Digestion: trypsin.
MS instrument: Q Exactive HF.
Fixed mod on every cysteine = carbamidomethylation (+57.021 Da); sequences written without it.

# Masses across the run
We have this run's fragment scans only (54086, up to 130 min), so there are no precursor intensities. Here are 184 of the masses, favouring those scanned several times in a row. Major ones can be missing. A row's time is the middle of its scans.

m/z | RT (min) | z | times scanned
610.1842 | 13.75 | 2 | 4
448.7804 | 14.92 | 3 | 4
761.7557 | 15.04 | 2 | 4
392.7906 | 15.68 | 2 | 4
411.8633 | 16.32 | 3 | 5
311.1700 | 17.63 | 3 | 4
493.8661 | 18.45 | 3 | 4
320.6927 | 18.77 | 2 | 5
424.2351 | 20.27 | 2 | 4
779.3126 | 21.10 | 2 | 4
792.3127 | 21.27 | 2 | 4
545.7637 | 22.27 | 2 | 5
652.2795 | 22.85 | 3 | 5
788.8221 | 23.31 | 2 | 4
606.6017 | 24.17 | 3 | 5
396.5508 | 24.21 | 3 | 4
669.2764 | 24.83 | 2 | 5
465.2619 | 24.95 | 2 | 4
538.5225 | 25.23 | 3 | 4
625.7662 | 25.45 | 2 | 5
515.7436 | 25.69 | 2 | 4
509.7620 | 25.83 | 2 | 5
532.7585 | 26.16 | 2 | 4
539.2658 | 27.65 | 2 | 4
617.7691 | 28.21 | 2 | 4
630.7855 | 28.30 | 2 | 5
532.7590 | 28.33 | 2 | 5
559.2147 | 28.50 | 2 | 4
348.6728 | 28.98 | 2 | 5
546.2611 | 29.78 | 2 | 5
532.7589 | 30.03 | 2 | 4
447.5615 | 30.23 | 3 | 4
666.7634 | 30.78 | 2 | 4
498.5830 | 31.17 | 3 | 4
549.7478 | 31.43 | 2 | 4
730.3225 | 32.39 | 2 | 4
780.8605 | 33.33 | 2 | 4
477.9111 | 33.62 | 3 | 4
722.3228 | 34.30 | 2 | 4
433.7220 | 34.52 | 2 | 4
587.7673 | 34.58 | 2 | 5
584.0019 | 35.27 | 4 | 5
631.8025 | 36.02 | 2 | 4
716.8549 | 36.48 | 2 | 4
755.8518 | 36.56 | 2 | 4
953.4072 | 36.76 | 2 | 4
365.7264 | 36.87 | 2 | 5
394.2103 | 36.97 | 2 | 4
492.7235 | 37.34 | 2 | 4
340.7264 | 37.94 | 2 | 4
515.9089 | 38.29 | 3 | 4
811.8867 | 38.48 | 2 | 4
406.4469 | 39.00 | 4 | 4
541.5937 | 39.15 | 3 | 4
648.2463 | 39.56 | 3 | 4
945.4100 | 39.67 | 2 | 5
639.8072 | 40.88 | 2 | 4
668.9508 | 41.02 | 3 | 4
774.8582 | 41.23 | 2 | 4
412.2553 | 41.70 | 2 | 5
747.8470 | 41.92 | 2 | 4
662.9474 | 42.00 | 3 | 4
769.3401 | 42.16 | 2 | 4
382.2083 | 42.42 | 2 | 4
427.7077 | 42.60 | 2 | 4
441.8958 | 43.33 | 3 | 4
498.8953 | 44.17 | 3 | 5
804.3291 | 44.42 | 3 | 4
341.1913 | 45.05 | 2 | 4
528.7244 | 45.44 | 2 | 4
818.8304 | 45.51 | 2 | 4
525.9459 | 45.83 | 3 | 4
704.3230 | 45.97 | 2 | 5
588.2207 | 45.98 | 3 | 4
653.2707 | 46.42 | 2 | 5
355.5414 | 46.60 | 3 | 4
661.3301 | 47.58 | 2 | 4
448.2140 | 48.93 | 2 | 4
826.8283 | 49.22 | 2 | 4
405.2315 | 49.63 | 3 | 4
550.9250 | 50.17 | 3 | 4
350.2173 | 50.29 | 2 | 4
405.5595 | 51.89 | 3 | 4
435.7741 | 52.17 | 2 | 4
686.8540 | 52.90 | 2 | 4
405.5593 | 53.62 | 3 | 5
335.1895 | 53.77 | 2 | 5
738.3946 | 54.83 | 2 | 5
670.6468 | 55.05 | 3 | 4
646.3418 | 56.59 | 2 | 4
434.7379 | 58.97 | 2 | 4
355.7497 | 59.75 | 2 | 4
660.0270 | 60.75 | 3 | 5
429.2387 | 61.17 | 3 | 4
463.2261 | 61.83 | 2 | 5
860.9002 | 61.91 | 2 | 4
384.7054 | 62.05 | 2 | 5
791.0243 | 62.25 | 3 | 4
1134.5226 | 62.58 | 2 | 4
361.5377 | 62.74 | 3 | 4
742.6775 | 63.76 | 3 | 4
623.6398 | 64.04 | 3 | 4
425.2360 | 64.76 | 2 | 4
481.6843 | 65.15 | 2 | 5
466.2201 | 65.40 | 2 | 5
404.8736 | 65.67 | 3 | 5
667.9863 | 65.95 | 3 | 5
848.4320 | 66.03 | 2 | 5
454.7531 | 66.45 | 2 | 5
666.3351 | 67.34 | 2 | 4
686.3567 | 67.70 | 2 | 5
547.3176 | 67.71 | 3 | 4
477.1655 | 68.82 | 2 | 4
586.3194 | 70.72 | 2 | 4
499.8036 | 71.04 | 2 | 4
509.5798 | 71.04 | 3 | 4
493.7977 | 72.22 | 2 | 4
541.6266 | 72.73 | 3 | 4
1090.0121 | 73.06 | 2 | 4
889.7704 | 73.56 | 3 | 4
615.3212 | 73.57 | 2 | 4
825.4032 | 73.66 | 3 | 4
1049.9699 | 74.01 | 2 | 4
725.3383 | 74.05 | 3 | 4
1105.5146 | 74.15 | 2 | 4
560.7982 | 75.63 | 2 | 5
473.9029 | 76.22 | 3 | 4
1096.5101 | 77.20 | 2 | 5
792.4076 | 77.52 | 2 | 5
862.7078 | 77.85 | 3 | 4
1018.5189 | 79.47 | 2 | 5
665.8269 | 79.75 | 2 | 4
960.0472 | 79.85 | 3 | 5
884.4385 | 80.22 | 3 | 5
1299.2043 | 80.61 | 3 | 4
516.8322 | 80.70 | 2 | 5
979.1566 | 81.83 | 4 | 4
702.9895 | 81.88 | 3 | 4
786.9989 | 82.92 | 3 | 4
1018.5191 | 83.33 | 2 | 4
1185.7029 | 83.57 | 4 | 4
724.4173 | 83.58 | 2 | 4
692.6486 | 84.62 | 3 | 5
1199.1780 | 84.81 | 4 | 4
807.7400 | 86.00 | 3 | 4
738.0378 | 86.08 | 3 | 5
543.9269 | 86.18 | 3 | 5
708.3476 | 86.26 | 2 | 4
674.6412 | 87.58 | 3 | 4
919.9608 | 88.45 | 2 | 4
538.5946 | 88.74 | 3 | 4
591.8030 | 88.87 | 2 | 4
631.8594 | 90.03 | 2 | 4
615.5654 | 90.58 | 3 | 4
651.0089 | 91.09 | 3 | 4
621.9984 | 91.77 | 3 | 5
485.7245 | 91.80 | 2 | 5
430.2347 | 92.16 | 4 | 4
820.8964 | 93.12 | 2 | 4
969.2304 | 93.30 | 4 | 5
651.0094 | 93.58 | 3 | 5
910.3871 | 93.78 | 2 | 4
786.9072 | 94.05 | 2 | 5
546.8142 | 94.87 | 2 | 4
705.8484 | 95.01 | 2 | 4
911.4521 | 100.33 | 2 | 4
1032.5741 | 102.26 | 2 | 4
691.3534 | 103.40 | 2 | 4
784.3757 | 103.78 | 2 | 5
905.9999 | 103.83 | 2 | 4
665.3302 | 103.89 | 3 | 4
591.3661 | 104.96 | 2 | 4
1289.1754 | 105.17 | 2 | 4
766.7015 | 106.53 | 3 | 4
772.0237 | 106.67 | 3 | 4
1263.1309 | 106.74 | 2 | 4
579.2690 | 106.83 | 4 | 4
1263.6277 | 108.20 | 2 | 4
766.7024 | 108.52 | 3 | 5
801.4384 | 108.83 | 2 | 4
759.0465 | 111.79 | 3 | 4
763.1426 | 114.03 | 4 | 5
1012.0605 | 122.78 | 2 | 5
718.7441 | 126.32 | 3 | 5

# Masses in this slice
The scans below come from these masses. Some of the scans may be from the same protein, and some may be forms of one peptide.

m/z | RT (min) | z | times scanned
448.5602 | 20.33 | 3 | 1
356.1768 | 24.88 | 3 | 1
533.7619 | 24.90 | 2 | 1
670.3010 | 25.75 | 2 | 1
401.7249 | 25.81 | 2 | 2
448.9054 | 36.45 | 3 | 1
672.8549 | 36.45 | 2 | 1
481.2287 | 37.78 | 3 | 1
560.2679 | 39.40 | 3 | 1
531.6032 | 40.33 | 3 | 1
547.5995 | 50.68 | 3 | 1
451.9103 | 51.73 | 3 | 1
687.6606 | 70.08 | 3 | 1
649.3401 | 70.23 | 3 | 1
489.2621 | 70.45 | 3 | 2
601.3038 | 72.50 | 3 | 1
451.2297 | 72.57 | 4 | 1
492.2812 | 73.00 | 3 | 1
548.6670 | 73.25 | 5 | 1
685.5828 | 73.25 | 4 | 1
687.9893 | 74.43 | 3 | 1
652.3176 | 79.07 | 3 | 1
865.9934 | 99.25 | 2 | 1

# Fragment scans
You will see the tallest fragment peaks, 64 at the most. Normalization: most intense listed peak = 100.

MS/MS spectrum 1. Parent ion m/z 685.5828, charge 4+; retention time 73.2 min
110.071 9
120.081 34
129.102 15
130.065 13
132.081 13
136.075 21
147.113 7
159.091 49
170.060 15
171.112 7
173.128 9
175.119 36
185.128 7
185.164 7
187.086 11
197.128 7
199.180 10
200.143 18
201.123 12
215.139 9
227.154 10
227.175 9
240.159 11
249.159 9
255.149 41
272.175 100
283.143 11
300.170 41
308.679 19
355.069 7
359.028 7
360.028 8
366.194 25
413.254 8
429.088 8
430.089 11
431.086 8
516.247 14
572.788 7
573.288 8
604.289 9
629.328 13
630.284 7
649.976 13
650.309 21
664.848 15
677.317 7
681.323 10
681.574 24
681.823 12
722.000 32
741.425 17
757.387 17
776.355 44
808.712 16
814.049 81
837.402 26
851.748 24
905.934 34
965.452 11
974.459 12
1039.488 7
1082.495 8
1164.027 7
Match: WLLYSEHHCGQAIINADDEVGRR, 99%
Annotation: 175.119: y1, 308.679: y5(2+), 366.194: y6(2+), 516.247: y9(2+), 572.788: y10(2+), 629.328: y11(2+), 664.848: y12(2+), 757.387: y14(2+), 837.402: y15(2+), 905.934: y16(2+), 604.289: y16(3+), 974.459: y17(2+), 649.976: y17(3+), 1082.495: y19(2+), 722.000: y19(3+), 1164.027: y20(2+), 776.355: y20(3+), 814.049: y21(3+), 851.748: y22(3+), 300.170: b2, 413.254: b3, 965.452: y17-H2O(2+), 272.175: a2, 681.323: p-NH3(4+), 185.128: internal-AI, 199.180: internal-LL-CO, 227.175: internal-LL, 110.071: Imm-H, 136.075: Imm-Y, 159.091: Imm-W, 573.288: y10(2+) 13C, 650.309: y17(3+) 13C, 681.574: p-NH3(4+) 13C, 681.823: p-NH3(4+) 13C2

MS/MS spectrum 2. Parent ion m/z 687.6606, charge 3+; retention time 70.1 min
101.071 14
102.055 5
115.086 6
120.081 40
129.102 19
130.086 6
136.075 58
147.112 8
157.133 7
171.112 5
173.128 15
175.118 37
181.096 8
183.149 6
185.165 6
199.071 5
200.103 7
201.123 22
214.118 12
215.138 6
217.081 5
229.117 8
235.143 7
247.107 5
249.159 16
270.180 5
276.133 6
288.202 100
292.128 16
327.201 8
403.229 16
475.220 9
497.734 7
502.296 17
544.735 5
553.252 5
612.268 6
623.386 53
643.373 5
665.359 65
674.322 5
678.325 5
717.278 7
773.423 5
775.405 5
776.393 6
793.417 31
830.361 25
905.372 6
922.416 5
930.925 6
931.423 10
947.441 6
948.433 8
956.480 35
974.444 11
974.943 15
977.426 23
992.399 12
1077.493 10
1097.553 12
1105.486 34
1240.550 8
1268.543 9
Match: LSNERDDFQYQYVDIR, 99%
Annotation: 175.118: y1, 288.202: y2, 403.229: y3, 502.296: y4, 665.359: y5, 793.417: y6, 956.480: y7, 930.925: y14(2+), 974.444: y15(2+), 201.123: b2, 830.361: b7, 977.426: b8, 1105.486: b9, 553.252: b9(2+), 1268.543: b10, 775.405: y6-H2O, 776.393: y6-NH3, 922.416: y14-NH3(2+), 544.735: b9-NH3(2+), 173.128: a2, 1077.493: a9, 1240.550: a10, 229.117: internal-DI, 276.133: internal-FQ, 292.128: internal-QY, 101.071: Imm-Q, 102.055: Imm-E, 120.081: Imm-F, 136.075: Imm-Y, 931.423: y14(2+) 13C, 974.943: y15(2+) 13C

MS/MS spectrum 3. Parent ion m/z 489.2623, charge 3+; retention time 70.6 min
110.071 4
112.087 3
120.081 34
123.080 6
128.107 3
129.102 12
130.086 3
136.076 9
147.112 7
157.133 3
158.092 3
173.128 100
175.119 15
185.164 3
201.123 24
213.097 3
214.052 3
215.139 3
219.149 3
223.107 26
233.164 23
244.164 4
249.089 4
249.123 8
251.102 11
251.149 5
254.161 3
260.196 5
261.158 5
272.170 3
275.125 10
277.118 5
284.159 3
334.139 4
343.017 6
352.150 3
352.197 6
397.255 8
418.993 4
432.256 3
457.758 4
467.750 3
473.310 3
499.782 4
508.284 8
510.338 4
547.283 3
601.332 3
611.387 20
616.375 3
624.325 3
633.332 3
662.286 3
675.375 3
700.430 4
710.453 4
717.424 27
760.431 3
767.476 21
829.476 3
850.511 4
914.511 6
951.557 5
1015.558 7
Match: SLSYTM[Oxidation]GVTLHLK, 99%
Annotation: 147.112: y1, 260.196: y2, 397.255: y3, 510.338: y4, 611.387: y5, 710.453: y6, 767.476: y7, 914.511: y8, 457.758: y8(2+), 1015.558: y9, 508.284: y9(2+), 633.332: y11(2+), 201.123: b2, 129.102: y1-H2O, 130.086: y1-NH3, 850.511: y8-CH4SO, 951.557: y9-CH4SO, 601.332: y11-CH4SO(2+), 624.325: y11-H2O(2+), 173.128: a2, 215.139: internal-TL, 223.107: internal-SY-CO, 249.089: internal-TM[Oxidation], 251.102: internal-SY, 251.149: internal-LH, 334.139: internal-SYT-H2O, 352.150: internal-SYT, 352.197: internal-TLH, 110.071: Imm-H, 136.076: Imm-Y

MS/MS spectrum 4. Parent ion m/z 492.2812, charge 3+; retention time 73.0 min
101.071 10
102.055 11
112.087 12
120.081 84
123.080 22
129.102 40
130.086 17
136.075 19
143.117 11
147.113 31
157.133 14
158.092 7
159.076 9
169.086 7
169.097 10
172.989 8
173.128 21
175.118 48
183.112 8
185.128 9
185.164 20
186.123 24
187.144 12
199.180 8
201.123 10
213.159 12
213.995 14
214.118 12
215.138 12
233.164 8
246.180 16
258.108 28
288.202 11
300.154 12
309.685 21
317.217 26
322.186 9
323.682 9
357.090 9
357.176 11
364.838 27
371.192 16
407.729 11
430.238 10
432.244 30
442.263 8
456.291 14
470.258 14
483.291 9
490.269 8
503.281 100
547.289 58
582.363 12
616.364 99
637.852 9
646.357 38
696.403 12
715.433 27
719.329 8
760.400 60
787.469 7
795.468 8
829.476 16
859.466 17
Match: KM[Oxidation]LTGVNVLADAVK, 99%
Annotation: 147.113: y1, 246.180: y2, 317.217: y3, 432.244: y4, 503.281: y5, 616.364: y6, 715.433: y7, 829.476: y8, 490.269: b4, 547.289: b5, 646.357: b6, 323.682: b6(2+), 760.400: b7, 859.466: b8, 430.238: b8(2+), 129.102: y1-H2O, 130.086: y1-NH3, 483.291: b5-CH4SO, 582.363: b6-CH4SO, 696.403: b7-CH4SO, 795.468: b8-CH4SO, 157.133: internal-LA-CO, 159.076: internal-TG, 185.128: internal-LA, 185.164: internal-VL-CO, 186.123: internal-VN-CO, 187.144: internal-LT-CO, 213.159: internal-VL, 214.118: internal-VN, 215.138: internal-LT, 258.108: internal-ADA, 300.154: internal-LAD, 357.176: internal-ADAV, 371.192: internal-LADA

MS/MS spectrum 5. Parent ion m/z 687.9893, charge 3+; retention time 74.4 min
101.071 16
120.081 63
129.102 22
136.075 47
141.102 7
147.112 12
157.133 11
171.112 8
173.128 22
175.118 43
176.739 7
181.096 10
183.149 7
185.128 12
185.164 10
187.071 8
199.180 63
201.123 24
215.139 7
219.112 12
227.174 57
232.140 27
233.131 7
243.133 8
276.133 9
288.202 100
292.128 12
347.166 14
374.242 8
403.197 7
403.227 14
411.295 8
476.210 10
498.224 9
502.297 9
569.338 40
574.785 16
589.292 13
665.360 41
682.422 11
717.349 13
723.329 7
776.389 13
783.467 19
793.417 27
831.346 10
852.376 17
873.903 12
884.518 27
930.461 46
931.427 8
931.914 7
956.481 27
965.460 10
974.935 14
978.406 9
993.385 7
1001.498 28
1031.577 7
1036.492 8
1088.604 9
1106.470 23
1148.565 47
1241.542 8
Against scan 2, this peptide measures about 0.99 Da heavier. Shared peaks include scan 2's b2, y1, y2, y3, y4, y5, y6 and y7. Shifted by that mass, divided by the ion's charge: scan 2's b7 to 831.346, b8 to 978.406, b9 to 1106.470, y14(2+) to 931.427, y15(2+) to 974.935.
Match: LSN[Deamidated]ERDDFQYQYVDIR, 99%
Annotation: 175.118: y1, 288.202: y2, 403.227: y3, 502.297: y4, 665.360: y5, 793.417: y6, 956.481: y7, 873.903: y13(2+), 931.427: y14(2+), 974.935: y15(2+), 201.123: b2, 831.346: b7, 978.406: b8, 1106.470: b9, 776.389: y6-NH3, 173.128: a2, 276.133: internal-FQ, 292.128: internal-QY, 101.071: Imm-Q, 120.081: Imm-F, 136.075: Imm-Y

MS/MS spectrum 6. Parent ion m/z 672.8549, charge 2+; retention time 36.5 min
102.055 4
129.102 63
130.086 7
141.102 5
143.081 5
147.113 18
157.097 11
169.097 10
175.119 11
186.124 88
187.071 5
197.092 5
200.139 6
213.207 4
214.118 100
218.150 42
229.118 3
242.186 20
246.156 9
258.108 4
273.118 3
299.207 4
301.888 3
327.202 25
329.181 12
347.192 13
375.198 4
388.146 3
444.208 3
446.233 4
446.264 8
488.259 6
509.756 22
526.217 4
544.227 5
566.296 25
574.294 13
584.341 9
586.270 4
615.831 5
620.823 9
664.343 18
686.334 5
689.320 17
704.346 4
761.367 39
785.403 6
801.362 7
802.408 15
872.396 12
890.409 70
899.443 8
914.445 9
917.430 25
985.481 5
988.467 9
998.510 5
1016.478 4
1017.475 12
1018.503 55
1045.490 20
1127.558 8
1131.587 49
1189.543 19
Match: NVLKEGQ[Deamidated]EVEAK, 98%
Annotation: 147.113: y1, 218.150: y2, 347.192: y3, 446.264: y4, 704.346: y6, 761.367: y7, 890.409: y8, 1018.503: y9, 509.756: y9(2+), 1131.587: y10, 566.296: y10(2+), 615.831: y11(2+), 214.118: b2, 327.202: b3, 584.341: b5, 899.443: b8, 998.510: b9, 1127.558: b10, 129.102: y1-H2O, 130.086: y1-NH3, 200.139: y2-H2O, 329.181: y3-H2O, 686.334: y6-H2O, 872.396: y8-H2O, 197.092: b2-NH3, 186.124: a2, 299.207: a3, 664.343: p-NH3(2+), 187.071: internal-EG, 229.118: internal-EV, 242.186: internal-LK, 444.208: internal-KEGQ[Deamidated], 102.055: Imm-E

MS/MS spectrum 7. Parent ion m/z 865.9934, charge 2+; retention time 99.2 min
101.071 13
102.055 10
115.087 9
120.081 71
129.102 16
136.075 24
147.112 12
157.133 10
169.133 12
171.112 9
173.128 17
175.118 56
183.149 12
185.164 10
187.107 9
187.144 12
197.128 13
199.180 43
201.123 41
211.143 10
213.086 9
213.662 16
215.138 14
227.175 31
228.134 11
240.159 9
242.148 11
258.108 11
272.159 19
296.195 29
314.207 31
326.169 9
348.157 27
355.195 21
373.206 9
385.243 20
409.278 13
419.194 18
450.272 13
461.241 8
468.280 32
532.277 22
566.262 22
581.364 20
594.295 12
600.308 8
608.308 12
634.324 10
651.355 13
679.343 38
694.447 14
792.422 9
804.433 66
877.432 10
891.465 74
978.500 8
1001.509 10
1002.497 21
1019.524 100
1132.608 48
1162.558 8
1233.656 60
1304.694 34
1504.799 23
Match: IISLATIQSP[Oxidation]LGAQFR, 30%
Annotation: 175.118: y1, 804.433: y7, 891.465: y8, 1019.524: y9, 1132.608: y10, 1233.656: y11, 1304.694: y12, 1504.799: y14, 227.175: b2, 314.207: b3, 1001.509: y9-H2O, 1002.497: y9-NH3, 296.195: b3-H2O, 409.278: b4-H2O, 581.364: b6-H2O, 694.447: b7-H2O, 199.180: a2, 171.112: internal-LG, 173.128: internal-IS-CO, 187.144: internal-TI-CO, 197.128: internal-TI-H2O, 201.123: internal-IS, 215.138: internal-TI, 242.148: internal-IQ, 272.159: internal-SLA, 355.195: internal-P[Oxidation]LGA, 373.206: internal-SLAT, 385.243: internal-ISLA, 101.071: Imm-Q, 120.081: Imm-F

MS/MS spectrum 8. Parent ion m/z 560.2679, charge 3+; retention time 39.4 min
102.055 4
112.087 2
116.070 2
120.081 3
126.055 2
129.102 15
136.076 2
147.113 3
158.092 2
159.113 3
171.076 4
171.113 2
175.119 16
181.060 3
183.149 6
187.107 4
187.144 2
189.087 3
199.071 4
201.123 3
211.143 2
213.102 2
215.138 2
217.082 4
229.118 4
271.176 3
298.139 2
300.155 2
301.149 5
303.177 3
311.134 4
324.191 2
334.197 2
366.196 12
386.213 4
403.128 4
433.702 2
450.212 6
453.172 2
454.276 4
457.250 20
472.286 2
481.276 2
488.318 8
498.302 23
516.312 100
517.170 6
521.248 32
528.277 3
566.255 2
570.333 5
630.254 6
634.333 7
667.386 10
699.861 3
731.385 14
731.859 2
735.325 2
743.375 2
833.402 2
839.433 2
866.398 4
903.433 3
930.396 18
Match: ESGM[Oxidation]NLKGDPLAM[Oxidation]QR, 99%
Annotation: 175.119: y1, 303.177: y2, 450.212: y3, 521.248: y4, 634.333: y5, 731.385: y6, 366.196: y6(2+), 903.433: y8, 731.859: y13(2+), 217.082: b2, 158.092: y1-NH3, 386.213: y3-CH4SO, 457.250: y4-CH4SO, 570.333: y5-CH4SO, 667.386: y6-CH4SO, 334.197: y6-CH4SO(2+), 839.433: y8-CH4SO, 699.861: y13-CH4SO(2+), 199.071: b2-H2O, 403.128: b4-H2O, 517.170: b5-H2O, 630.254: b6-H2O, 930.396: b9-H2O, 102.055: a1, 189.087: a2, 301.149: internal-KGD, 112.087: Imm-R-NH3

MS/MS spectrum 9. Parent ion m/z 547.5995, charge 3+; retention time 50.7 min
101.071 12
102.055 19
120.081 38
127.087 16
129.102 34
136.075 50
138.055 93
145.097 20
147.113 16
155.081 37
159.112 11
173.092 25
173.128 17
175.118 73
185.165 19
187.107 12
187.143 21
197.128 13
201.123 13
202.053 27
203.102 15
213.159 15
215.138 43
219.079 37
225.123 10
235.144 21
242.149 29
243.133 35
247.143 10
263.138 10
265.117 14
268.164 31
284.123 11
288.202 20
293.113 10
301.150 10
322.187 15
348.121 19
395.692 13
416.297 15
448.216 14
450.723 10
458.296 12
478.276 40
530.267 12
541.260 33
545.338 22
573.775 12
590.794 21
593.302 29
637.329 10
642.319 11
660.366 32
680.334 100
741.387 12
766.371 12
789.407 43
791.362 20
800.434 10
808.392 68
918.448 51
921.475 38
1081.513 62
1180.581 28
Match: AM[Oxidation]EIVYEEDELKR, 99%
Annotation: 175.118: y1, 416.297: y3, 545.338: y4, 660.366: y5, 789.407: y6, 918.448: y7, 1081.513: y8, 541.260: y8(2+), 1180.581: y9, 590.794: y9(2+), 219.079: b2, 348.121: b3, 450.723: y7-H2O(2+), 155.081: b2-CH4SO, 284.123: b3-CH4SO, 102.055: Imm-E, 136.075: Imm-Y

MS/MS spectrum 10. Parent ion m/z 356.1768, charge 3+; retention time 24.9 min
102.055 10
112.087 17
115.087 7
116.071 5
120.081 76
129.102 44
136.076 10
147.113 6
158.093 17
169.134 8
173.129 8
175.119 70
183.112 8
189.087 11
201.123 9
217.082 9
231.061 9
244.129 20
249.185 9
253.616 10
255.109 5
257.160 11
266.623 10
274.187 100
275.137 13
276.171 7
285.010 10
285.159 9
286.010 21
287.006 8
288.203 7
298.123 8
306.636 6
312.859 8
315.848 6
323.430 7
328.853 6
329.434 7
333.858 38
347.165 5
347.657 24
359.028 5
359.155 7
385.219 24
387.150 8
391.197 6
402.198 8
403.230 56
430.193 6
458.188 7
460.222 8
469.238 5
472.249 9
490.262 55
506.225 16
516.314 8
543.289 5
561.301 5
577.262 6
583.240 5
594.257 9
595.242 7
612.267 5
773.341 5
Match: FKDDASEVR, 99%
Annotation: 175.119: y1, 274.187: y2, 403.230: y3, 490.262: y4, 561.301: y5, 276.171: b2, 391.197: b3, 506.225: b4, 253.616: b4(2+), 577.262: b5, 158.093: y1-NH3, 257.160: y2-NH3, 385.219: y3-H2O, 472.249: y4-H2O, 543.289: y5-H2O, 773.341: y7-H2O, 189.087: internal-SE-CO, 217.082: internal-SE, 231.061: internal-DD, 244.129: internal-KD, 359.155: internal-KDD, 430.193: internal-KDDA, 102.055: Imm-E, 112.087: Imm-R-NH3, 120.081: Imm-F

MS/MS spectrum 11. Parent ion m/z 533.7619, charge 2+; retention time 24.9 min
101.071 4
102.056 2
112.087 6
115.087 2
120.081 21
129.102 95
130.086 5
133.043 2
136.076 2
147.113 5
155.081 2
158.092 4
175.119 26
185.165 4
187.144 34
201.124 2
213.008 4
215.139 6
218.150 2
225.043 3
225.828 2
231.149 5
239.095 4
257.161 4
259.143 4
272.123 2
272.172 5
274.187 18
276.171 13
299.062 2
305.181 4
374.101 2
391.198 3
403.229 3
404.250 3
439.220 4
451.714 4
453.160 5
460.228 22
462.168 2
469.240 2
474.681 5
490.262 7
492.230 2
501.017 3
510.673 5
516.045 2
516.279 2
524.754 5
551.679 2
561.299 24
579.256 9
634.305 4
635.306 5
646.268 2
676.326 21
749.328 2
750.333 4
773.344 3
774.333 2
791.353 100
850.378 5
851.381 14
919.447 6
The same neutral mass as scan 10, in a different charge state and at about the same time. Shared peaks include scan 10's b2, b3, y1, y2, y3, y4 and y5.
Match: FKDDASEVR, 99%
Annotation: 175.119: y1, 274.187: y2, 403.229: y3, 490.262: y4, 561.299: y5, 676.326: y6, 791.353: y7, 919.447: y8, 460.228: y8(2+), 276.171: b2, 391.198: b3, 158.092: y1-NH3, 257.161: y2-NH3, 773.344: y7-H2O, 774.333: y7-NH3, 451.714: y8-NH3(2+), 259.143: b2-NH3, 524.754: p-H2O(2+), 102.056: Imm-E, 112.087: Imm-R-NH3, 120.081: Imm-F

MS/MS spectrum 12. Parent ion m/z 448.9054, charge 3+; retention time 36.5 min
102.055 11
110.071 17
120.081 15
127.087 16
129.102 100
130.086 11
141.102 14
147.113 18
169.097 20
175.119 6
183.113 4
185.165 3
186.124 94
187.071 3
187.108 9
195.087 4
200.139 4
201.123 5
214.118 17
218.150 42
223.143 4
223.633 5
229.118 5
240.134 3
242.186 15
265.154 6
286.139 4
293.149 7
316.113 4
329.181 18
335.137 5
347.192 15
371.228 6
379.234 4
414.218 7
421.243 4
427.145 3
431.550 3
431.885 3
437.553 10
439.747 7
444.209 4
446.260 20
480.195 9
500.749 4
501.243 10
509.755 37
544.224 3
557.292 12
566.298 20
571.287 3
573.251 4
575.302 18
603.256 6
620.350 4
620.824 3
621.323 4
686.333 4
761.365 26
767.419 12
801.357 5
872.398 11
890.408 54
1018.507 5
The same neutral mass as scan 6, in a different charge state and at about the same time. Shared peaks include scan 6's y2, y3, y4, y7, y8, y9, y9(2+) and y10(2+).
Match: NVLKEGQ[Deamidated]EVEAK, 98%
Annotation: 147.113: y1, 218.150: y2, 347.192: y3, 446.260: y4, 223.633: y4(2+), 575.302: y5, 761.365: y7, 890.408: y8, 1018.507: y9, 509.755: y9(2+), 566.298: y10(2+), 214.118: b2, 129.102: y1-H2O, 130.086: y1-NH3, 200.139: y2-H2O, 201.123: y2-NH3, 329.181: y3-H2O, 557.292: y5-H2O, 686.333: y6-H2O, 872.398: y8-H2O, 500.749: y9-H2O(2+), 501.243: y9-NH3(2+), 186.124: a2, 187.071: internal-EG, 229.118: internal-EV, 242.186: internal-LK, 316.113: internal-EGQ[Deamidated], 371.228: internal-LKE, 444.209: internal-KEGQ[Deamidated], 102.055: Imm-E

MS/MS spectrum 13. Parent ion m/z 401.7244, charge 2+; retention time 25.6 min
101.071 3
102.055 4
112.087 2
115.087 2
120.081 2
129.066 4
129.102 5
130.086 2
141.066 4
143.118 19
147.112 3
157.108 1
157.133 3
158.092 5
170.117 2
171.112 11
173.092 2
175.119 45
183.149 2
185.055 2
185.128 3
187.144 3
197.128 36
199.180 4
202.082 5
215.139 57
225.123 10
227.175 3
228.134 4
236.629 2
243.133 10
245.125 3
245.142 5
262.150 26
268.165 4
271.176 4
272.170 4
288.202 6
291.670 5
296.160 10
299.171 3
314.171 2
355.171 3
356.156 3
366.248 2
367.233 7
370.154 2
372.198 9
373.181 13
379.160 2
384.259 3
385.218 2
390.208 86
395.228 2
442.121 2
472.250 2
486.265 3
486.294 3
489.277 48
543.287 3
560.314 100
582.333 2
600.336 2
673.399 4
Match: ELAVQSR, 99%
Annotation: 175.119: y1, 262.150: y2, 390.208: y3, 489.277: y4, 245.142: y4(2+), 560.314: y5, 673.399: y6, 243.133: b2, 314.171: b3, 157.108: y1-H2O, 158.092: y1-NH3, 245.125: y2-NH3, 372.198: y3-H2O, 373.181: y3-NH3, 472.250: y4-NH3, 236.629: y4-NH3(2+), 543.287: y5-NH3, 225.123: b2-H2O, 296.160: b3-H2O, 395.228: b4-H2O, 102.055: a1, 215.139: a2, 143.118: internal-AV-CO, 157.133: internal-LA-CO, 171.112: internal-AV, 185.128: internal-LA, 228.134: internal-VQ, 299.171: internal-AVQ, 101.071: Imm-Q, 112.087: Imm-R-NH3

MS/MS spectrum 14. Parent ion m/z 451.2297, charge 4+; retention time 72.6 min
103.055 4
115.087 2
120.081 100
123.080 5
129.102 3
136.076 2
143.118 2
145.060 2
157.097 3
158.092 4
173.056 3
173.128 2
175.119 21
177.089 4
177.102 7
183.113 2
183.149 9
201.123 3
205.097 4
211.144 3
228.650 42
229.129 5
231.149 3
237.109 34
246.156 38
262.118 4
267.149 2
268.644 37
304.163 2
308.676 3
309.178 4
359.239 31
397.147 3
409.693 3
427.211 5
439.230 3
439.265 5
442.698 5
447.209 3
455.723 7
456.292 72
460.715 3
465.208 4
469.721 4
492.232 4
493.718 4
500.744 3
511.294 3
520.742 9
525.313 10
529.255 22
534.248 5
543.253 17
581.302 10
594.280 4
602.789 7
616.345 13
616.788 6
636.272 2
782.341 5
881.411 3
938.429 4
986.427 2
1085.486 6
Match: no confident match

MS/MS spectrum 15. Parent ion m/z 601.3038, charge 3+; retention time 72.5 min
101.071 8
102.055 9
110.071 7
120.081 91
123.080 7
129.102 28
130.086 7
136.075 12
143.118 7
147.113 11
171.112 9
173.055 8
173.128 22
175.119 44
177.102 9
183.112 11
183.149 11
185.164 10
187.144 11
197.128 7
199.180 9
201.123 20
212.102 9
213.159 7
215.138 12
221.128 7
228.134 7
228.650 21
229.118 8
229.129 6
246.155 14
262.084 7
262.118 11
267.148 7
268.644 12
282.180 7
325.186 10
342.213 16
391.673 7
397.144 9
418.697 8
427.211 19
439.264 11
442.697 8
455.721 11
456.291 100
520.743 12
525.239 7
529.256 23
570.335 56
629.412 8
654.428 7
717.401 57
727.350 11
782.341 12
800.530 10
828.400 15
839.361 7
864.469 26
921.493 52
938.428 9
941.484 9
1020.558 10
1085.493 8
Match: unassigned

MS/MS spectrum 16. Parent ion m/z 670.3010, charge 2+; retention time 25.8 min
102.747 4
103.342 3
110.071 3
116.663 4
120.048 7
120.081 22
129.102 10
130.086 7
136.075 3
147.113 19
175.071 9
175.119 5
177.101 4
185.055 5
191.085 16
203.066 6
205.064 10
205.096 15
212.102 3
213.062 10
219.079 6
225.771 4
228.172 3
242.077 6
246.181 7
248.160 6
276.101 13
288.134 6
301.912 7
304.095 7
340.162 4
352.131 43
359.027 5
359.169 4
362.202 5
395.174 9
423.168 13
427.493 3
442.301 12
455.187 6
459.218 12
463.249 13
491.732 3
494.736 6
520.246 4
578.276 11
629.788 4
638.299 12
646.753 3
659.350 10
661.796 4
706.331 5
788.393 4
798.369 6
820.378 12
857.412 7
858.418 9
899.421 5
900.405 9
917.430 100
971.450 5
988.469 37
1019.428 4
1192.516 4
Match: FGMSPNQDTNTK, 75%
Annotation: 147.113: y1, 248.160: y2, 362.202: y3, 463.249: y4, 578.276: y5, 706.331: y6, 820.378: y7, 917.430: y8, 459.218: y8(2+), 1192.516: y11, 205.096: b2, 423.168: b4, 129.102: y1-H2O, 130.086: y1-NH3, 899.421: y8-H2O, 900.405: y8-NH3, 177.101: a2, 395.174: a4, 191.085: internal-MS-CO, 212.102: internal-PN, 219.079: internal-MS, 276.101: internal-GMS, 340.162: internal-PNQ, 455.187: internal-PNQD, 120.081: Imm-F

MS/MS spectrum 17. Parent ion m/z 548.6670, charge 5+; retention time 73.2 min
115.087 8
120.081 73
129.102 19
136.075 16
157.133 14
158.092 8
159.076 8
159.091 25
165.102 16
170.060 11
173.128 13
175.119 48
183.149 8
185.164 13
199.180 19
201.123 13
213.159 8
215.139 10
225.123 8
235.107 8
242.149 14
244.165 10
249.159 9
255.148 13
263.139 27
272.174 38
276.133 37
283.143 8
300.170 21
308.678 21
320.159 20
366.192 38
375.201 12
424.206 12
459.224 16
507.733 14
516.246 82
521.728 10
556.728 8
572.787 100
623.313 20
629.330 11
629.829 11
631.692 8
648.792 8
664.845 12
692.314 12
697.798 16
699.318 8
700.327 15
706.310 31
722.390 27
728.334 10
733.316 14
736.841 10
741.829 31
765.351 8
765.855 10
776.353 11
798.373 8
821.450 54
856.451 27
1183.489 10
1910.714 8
The same neutral mass as scan 1, in a different charge state and at about the same time. Recurring here: that scan's y1, y5(2+), y6(2+), y9(2+), y10(2+), y11(2+), y12(2+) and y20(3+).
Match: WLLYSEHHCGQAIINADDEVGRR, 90%
Annotation: 175.119: y1, 308.678: y5(2+), 366.192: y6(2+), 459.224: y8(2+), 516.246: y9(2+), 572.787: y10(2+), 629.330: y11(2+), 664.845: y12(2+), 776.353: y20(3+), 300.170: b2, 706.310: b11(2+), 741.829: b12(2+), 798.373: b13(2+), 158.092: y1-NH3, 507.733: y9-NH3(2+), 697.798: b11-NH3(2+), 733.316: b12-NH3(2+), 272.174: a2, 136.075: Imm-Y, 159.091: Imm-W, 629.829: y11(2+) 13C

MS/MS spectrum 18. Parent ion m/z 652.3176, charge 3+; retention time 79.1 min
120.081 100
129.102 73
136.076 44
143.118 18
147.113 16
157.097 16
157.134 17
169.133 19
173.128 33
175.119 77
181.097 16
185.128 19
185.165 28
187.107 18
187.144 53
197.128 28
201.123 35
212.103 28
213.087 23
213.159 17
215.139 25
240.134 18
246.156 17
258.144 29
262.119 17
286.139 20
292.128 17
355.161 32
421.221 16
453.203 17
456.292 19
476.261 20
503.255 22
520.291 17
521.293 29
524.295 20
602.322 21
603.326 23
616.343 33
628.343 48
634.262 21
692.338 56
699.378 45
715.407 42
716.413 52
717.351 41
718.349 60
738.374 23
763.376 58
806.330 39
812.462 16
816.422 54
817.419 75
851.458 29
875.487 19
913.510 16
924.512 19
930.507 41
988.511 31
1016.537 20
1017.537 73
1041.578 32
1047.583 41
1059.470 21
Match: YEQEQQVATLAGDVVM[Oxidation]R picked at isotope +2, 85%
Annotation: 175.119: y1, 421.221: y3, 520.291: y4, 692.338: y6, 763.376: y7, 806.330: b6, 456.292: y4-CH4SO, 628.343: y6-CH4SO, 699.378: y7-CH4SO, 812.462: y8-CH4SO, 913.510: y9-CH4SO, 1059.470: b9-H2O, 136.076: Imm-Y, 521.293: y4 13C

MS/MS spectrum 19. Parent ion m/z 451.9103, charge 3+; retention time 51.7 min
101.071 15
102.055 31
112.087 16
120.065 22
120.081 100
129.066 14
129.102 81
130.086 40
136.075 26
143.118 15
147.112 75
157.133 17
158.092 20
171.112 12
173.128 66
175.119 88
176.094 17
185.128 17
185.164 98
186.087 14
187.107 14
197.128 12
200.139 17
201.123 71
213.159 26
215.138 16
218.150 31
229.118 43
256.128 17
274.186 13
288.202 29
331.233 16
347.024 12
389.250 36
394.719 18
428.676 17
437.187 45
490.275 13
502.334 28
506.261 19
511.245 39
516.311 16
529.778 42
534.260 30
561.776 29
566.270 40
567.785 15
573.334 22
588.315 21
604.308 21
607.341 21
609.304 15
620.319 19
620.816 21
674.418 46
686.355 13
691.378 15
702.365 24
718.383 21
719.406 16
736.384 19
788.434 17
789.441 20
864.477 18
Match: IVEM[Oxidation]KEFELAK picked at isotope +1, 99%
Annotation: 147.112: y1, 218.150: y2, 331.233: y3, 607.341: y5, 736.384: y6, 864.477: y7, 506.261: y8(2+), 620.319: y10(2+), 213.159: b2, 129.102: y1-H2O, 130.086: y1-NH3, 200.139: y2-H2O, 201.123: y2-NH3, 561.776: y9-H2O(2+), 588.315: y10-CH4SO(2+), 185.164: a2, 102.055: Imm-E, 120.081: Imm-F, 620.816: y10(2+) 13C

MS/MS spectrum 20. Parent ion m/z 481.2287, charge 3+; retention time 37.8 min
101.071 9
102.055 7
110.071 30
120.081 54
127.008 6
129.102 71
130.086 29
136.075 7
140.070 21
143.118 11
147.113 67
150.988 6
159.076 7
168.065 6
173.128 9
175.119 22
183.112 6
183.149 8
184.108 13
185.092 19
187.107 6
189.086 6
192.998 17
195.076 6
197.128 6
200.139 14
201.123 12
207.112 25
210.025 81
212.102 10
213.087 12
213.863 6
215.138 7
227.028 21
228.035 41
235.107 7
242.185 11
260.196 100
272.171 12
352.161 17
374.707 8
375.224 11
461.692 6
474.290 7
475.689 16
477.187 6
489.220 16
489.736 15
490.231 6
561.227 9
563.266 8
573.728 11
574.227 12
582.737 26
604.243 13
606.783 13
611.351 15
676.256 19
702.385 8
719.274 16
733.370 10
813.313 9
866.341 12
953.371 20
Match: QTSFDDHHVDIK, 99%
Annotation: 147.113: y1, 260.196: y2, 375.224: y3, 474.290: y4, 611.351: y5, 374.707: y6(2+), 489.736: y8(2+), 563.266: y9(2+), 606.783: y10(2+), 129.102: y1-H2O, 130.086: y1-NH3, 242.185: y2-H2O, 212.102: b2-H2O, 213.087: b2-NH3, 561.227: b5-H2O, 676.256: b6-H2O, 813.313: b7-H2O, 475.689: b8-H2O(2+), 582.737: b10-H2O(2+), 101.071: a1, 189.086: internal-TS, 207.112: internal-SF-CO, 235.107: internal-SF, 352.161: internal-HVD, 489.220: internal-DHHV, 110.071: Imm-H, 120.081: Imm-F

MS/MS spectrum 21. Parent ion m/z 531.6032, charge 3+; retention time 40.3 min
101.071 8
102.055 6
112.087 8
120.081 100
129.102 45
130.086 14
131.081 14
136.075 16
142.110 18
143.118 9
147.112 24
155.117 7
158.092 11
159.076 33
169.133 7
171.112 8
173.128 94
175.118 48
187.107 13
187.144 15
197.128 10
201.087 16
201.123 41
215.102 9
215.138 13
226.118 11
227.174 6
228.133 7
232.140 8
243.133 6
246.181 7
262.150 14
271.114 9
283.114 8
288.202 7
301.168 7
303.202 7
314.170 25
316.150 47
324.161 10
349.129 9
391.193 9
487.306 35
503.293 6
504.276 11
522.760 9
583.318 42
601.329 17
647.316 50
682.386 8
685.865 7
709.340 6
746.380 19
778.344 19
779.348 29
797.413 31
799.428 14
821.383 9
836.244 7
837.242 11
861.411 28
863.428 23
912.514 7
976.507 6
Match: TGNTDKLGM[Oxidation]ENIGVK, 90%
Annotation: 147.112: y1, 246.181: y2, 303.202: y3, 863.428: y8, 976.507: y9, 746.380: y14(2+), 159.076: b2, 129.102: y1-H2O, 130.086: y1-NH3, 799.428: y8-CH4SO, 912.514: y9-CH4SO, 131.081: a2, 102.055: Imm-E

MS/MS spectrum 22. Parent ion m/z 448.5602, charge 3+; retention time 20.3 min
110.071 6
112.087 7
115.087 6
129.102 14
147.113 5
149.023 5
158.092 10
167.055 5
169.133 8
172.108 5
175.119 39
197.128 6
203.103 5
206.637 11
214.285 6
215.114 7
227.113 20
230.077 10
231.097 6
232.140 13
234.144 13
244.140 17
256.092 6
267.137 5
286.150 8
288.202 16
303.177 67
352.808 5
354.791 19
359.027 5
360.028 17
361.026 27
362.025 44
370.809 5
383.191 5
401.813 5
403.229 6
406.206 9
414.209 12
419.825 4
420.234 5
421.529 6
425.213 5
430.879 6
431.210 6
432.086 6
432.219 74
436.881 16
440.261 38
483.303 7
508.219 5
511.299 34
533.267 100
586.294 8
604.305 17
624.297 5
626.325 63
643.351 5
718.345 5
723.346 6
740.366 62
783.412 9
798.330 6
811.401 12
Match: SRPVADNATEAGR, 99%
Annotation: 175.119: y1, 232.140: y2, 303.177: y3, 432.219: y4, 533.267: y5, 267.137: y5(2+), 604.305: y6, 718.345: y7, 244.140: b2, 440.261: b4, 511.299: b5, 626.325: b6, 740.366: b7, 811.401: b8, 406.206: b8(2+), 158.092: y1-NH3, 215.114: y2-NH3, 286.150: y3-NH3, 414.209: y4-H2O, 586.294: y6-H2O, 227.113: b2-NH3, 723.346: b7-NH3, 483.303: a5, 783.412: a8, 169.133: internal-PV-CO, 197.128: internal-PV, 203.103: internal-TE-CO, 230.077: internal-DN, 231.097: internal-TE, 383.191: internal-PVAD, 112.087: Imm-R-NH3

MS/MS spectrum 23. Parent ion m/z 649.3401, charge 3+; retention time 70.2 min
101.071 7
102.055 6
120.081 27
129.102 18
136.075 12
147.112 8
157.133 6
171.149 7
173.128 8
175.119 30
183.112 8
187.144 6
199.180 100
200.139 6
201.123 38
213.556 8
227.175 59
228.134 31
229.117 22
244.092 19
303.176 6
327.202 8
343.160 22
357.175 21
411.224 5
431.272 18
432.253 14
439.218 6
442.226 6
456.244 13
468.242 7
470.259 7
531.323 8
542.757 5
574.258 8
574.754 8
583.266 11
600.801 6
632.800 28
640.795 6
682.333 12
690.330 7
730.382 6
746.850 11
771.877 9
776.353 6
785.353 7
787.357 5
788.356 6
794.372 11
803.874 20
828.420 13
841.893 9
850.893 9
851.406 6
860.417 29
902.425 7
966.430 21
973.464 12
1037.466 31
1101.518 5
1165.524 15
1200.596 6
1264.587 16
Match: ILLNEVVQAGDM[Oxidation]TDKQR, 99%
Annotation: 175.119: y1, 303.176: y2, 431.272: y3, 794.372: y6, 966.430: y8, 1037.466: y9, 1165.524: y10, 583.266: y10(2+), 1264.587: y11, 632.800: y11(2+), 682.333: y12(2+), 746.850: y13(2+), 803.874: y14(2+), 860.417: y15(2+), 227.175: b2, 730.382: y6-CH4SO, 902.425: y8-CH4SO, 973.464: y9-CH4SO, 1101.518: y10-CH4SO, 574.258: y10-H2O(2+), 574.754: y10-NH3(2+), 1200.596: y11-CH4SO, 600.801: y11-CH4SO(2+), 771.877: y14-CH4SO(2+), 828.420: y15-CH4SO(2+), 851.406: y15-H2O(2+), 199.180: a2, 200.139: internal-LN-CO, 201.123: internal-EV-CO, 228.134: internal-LN, 229.117: internal-EV, 244.092: internal-NE, 327.202: internal-VVQ, 343.160: internal-NEV, 357.175: internal-LNE, 442.226: internal-NEVV, 456.244: internal-LNEV, 470.259: internal-LLNE, 101.071: Imm-Q, 102.055: Imm-E

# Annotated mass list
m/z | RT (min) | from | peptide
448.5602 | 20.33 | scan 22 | SRPVADNATEAGR
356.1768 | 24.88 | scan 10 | FKDDASEVR
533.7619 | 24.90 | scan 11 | FKDDASEVR
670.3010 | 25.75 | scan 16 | FGMSPNQDTNTK (uncertain)
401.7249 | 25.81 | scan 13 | ELAVQSR
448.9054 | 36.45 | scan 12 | NVLKEGQ[Deamidated]EVEAK
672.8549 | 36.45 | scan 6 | NVLKEGQ[Deamidated]EVEAK
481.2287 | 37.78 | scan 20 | QTSFDDHHVDIK
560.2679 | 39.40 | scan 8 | ESGM[Oxidation]NLKGDPLAM[Oxidation]QR
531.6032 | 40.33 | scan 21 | TGNTDKLGM[Oxidation]ENIGVK
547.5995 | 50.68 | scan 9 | AM[Oxidation]EIVYEEDELKR
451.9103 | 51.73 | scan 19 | IVEM[Oxidation]KEFELAK picked at isotope +1
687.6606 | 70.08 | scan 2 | LSNERDDFQYQYVDIR
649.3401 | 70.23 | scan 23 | ILLNEVVQAGDM[Oxidation]TDKQR
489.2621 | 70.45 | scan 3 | SLSYTM[Oxidation]GVTLHLK
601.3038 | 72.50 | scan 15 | not assigned
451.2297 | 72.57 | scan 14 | not assigned
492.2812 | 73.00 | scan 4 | KM[Oxidation]LTGVNVLADAVK
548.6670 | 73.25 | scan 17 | WLLYSEHHCGQAIINADDEVGRR
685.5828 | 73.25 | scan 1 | WLLYSEHHCGQAIINADDEVGRR
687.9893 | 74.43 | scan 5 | LSN[Deamidated]ERDDFQYQYVDIR
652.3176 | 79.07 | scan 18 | YEQEQQVATLAGDVVM[Oxidation]R picked at isotope +2
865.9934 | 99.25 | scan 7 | IISLATIQSP[Oxidation]LGAQFR (only a guess)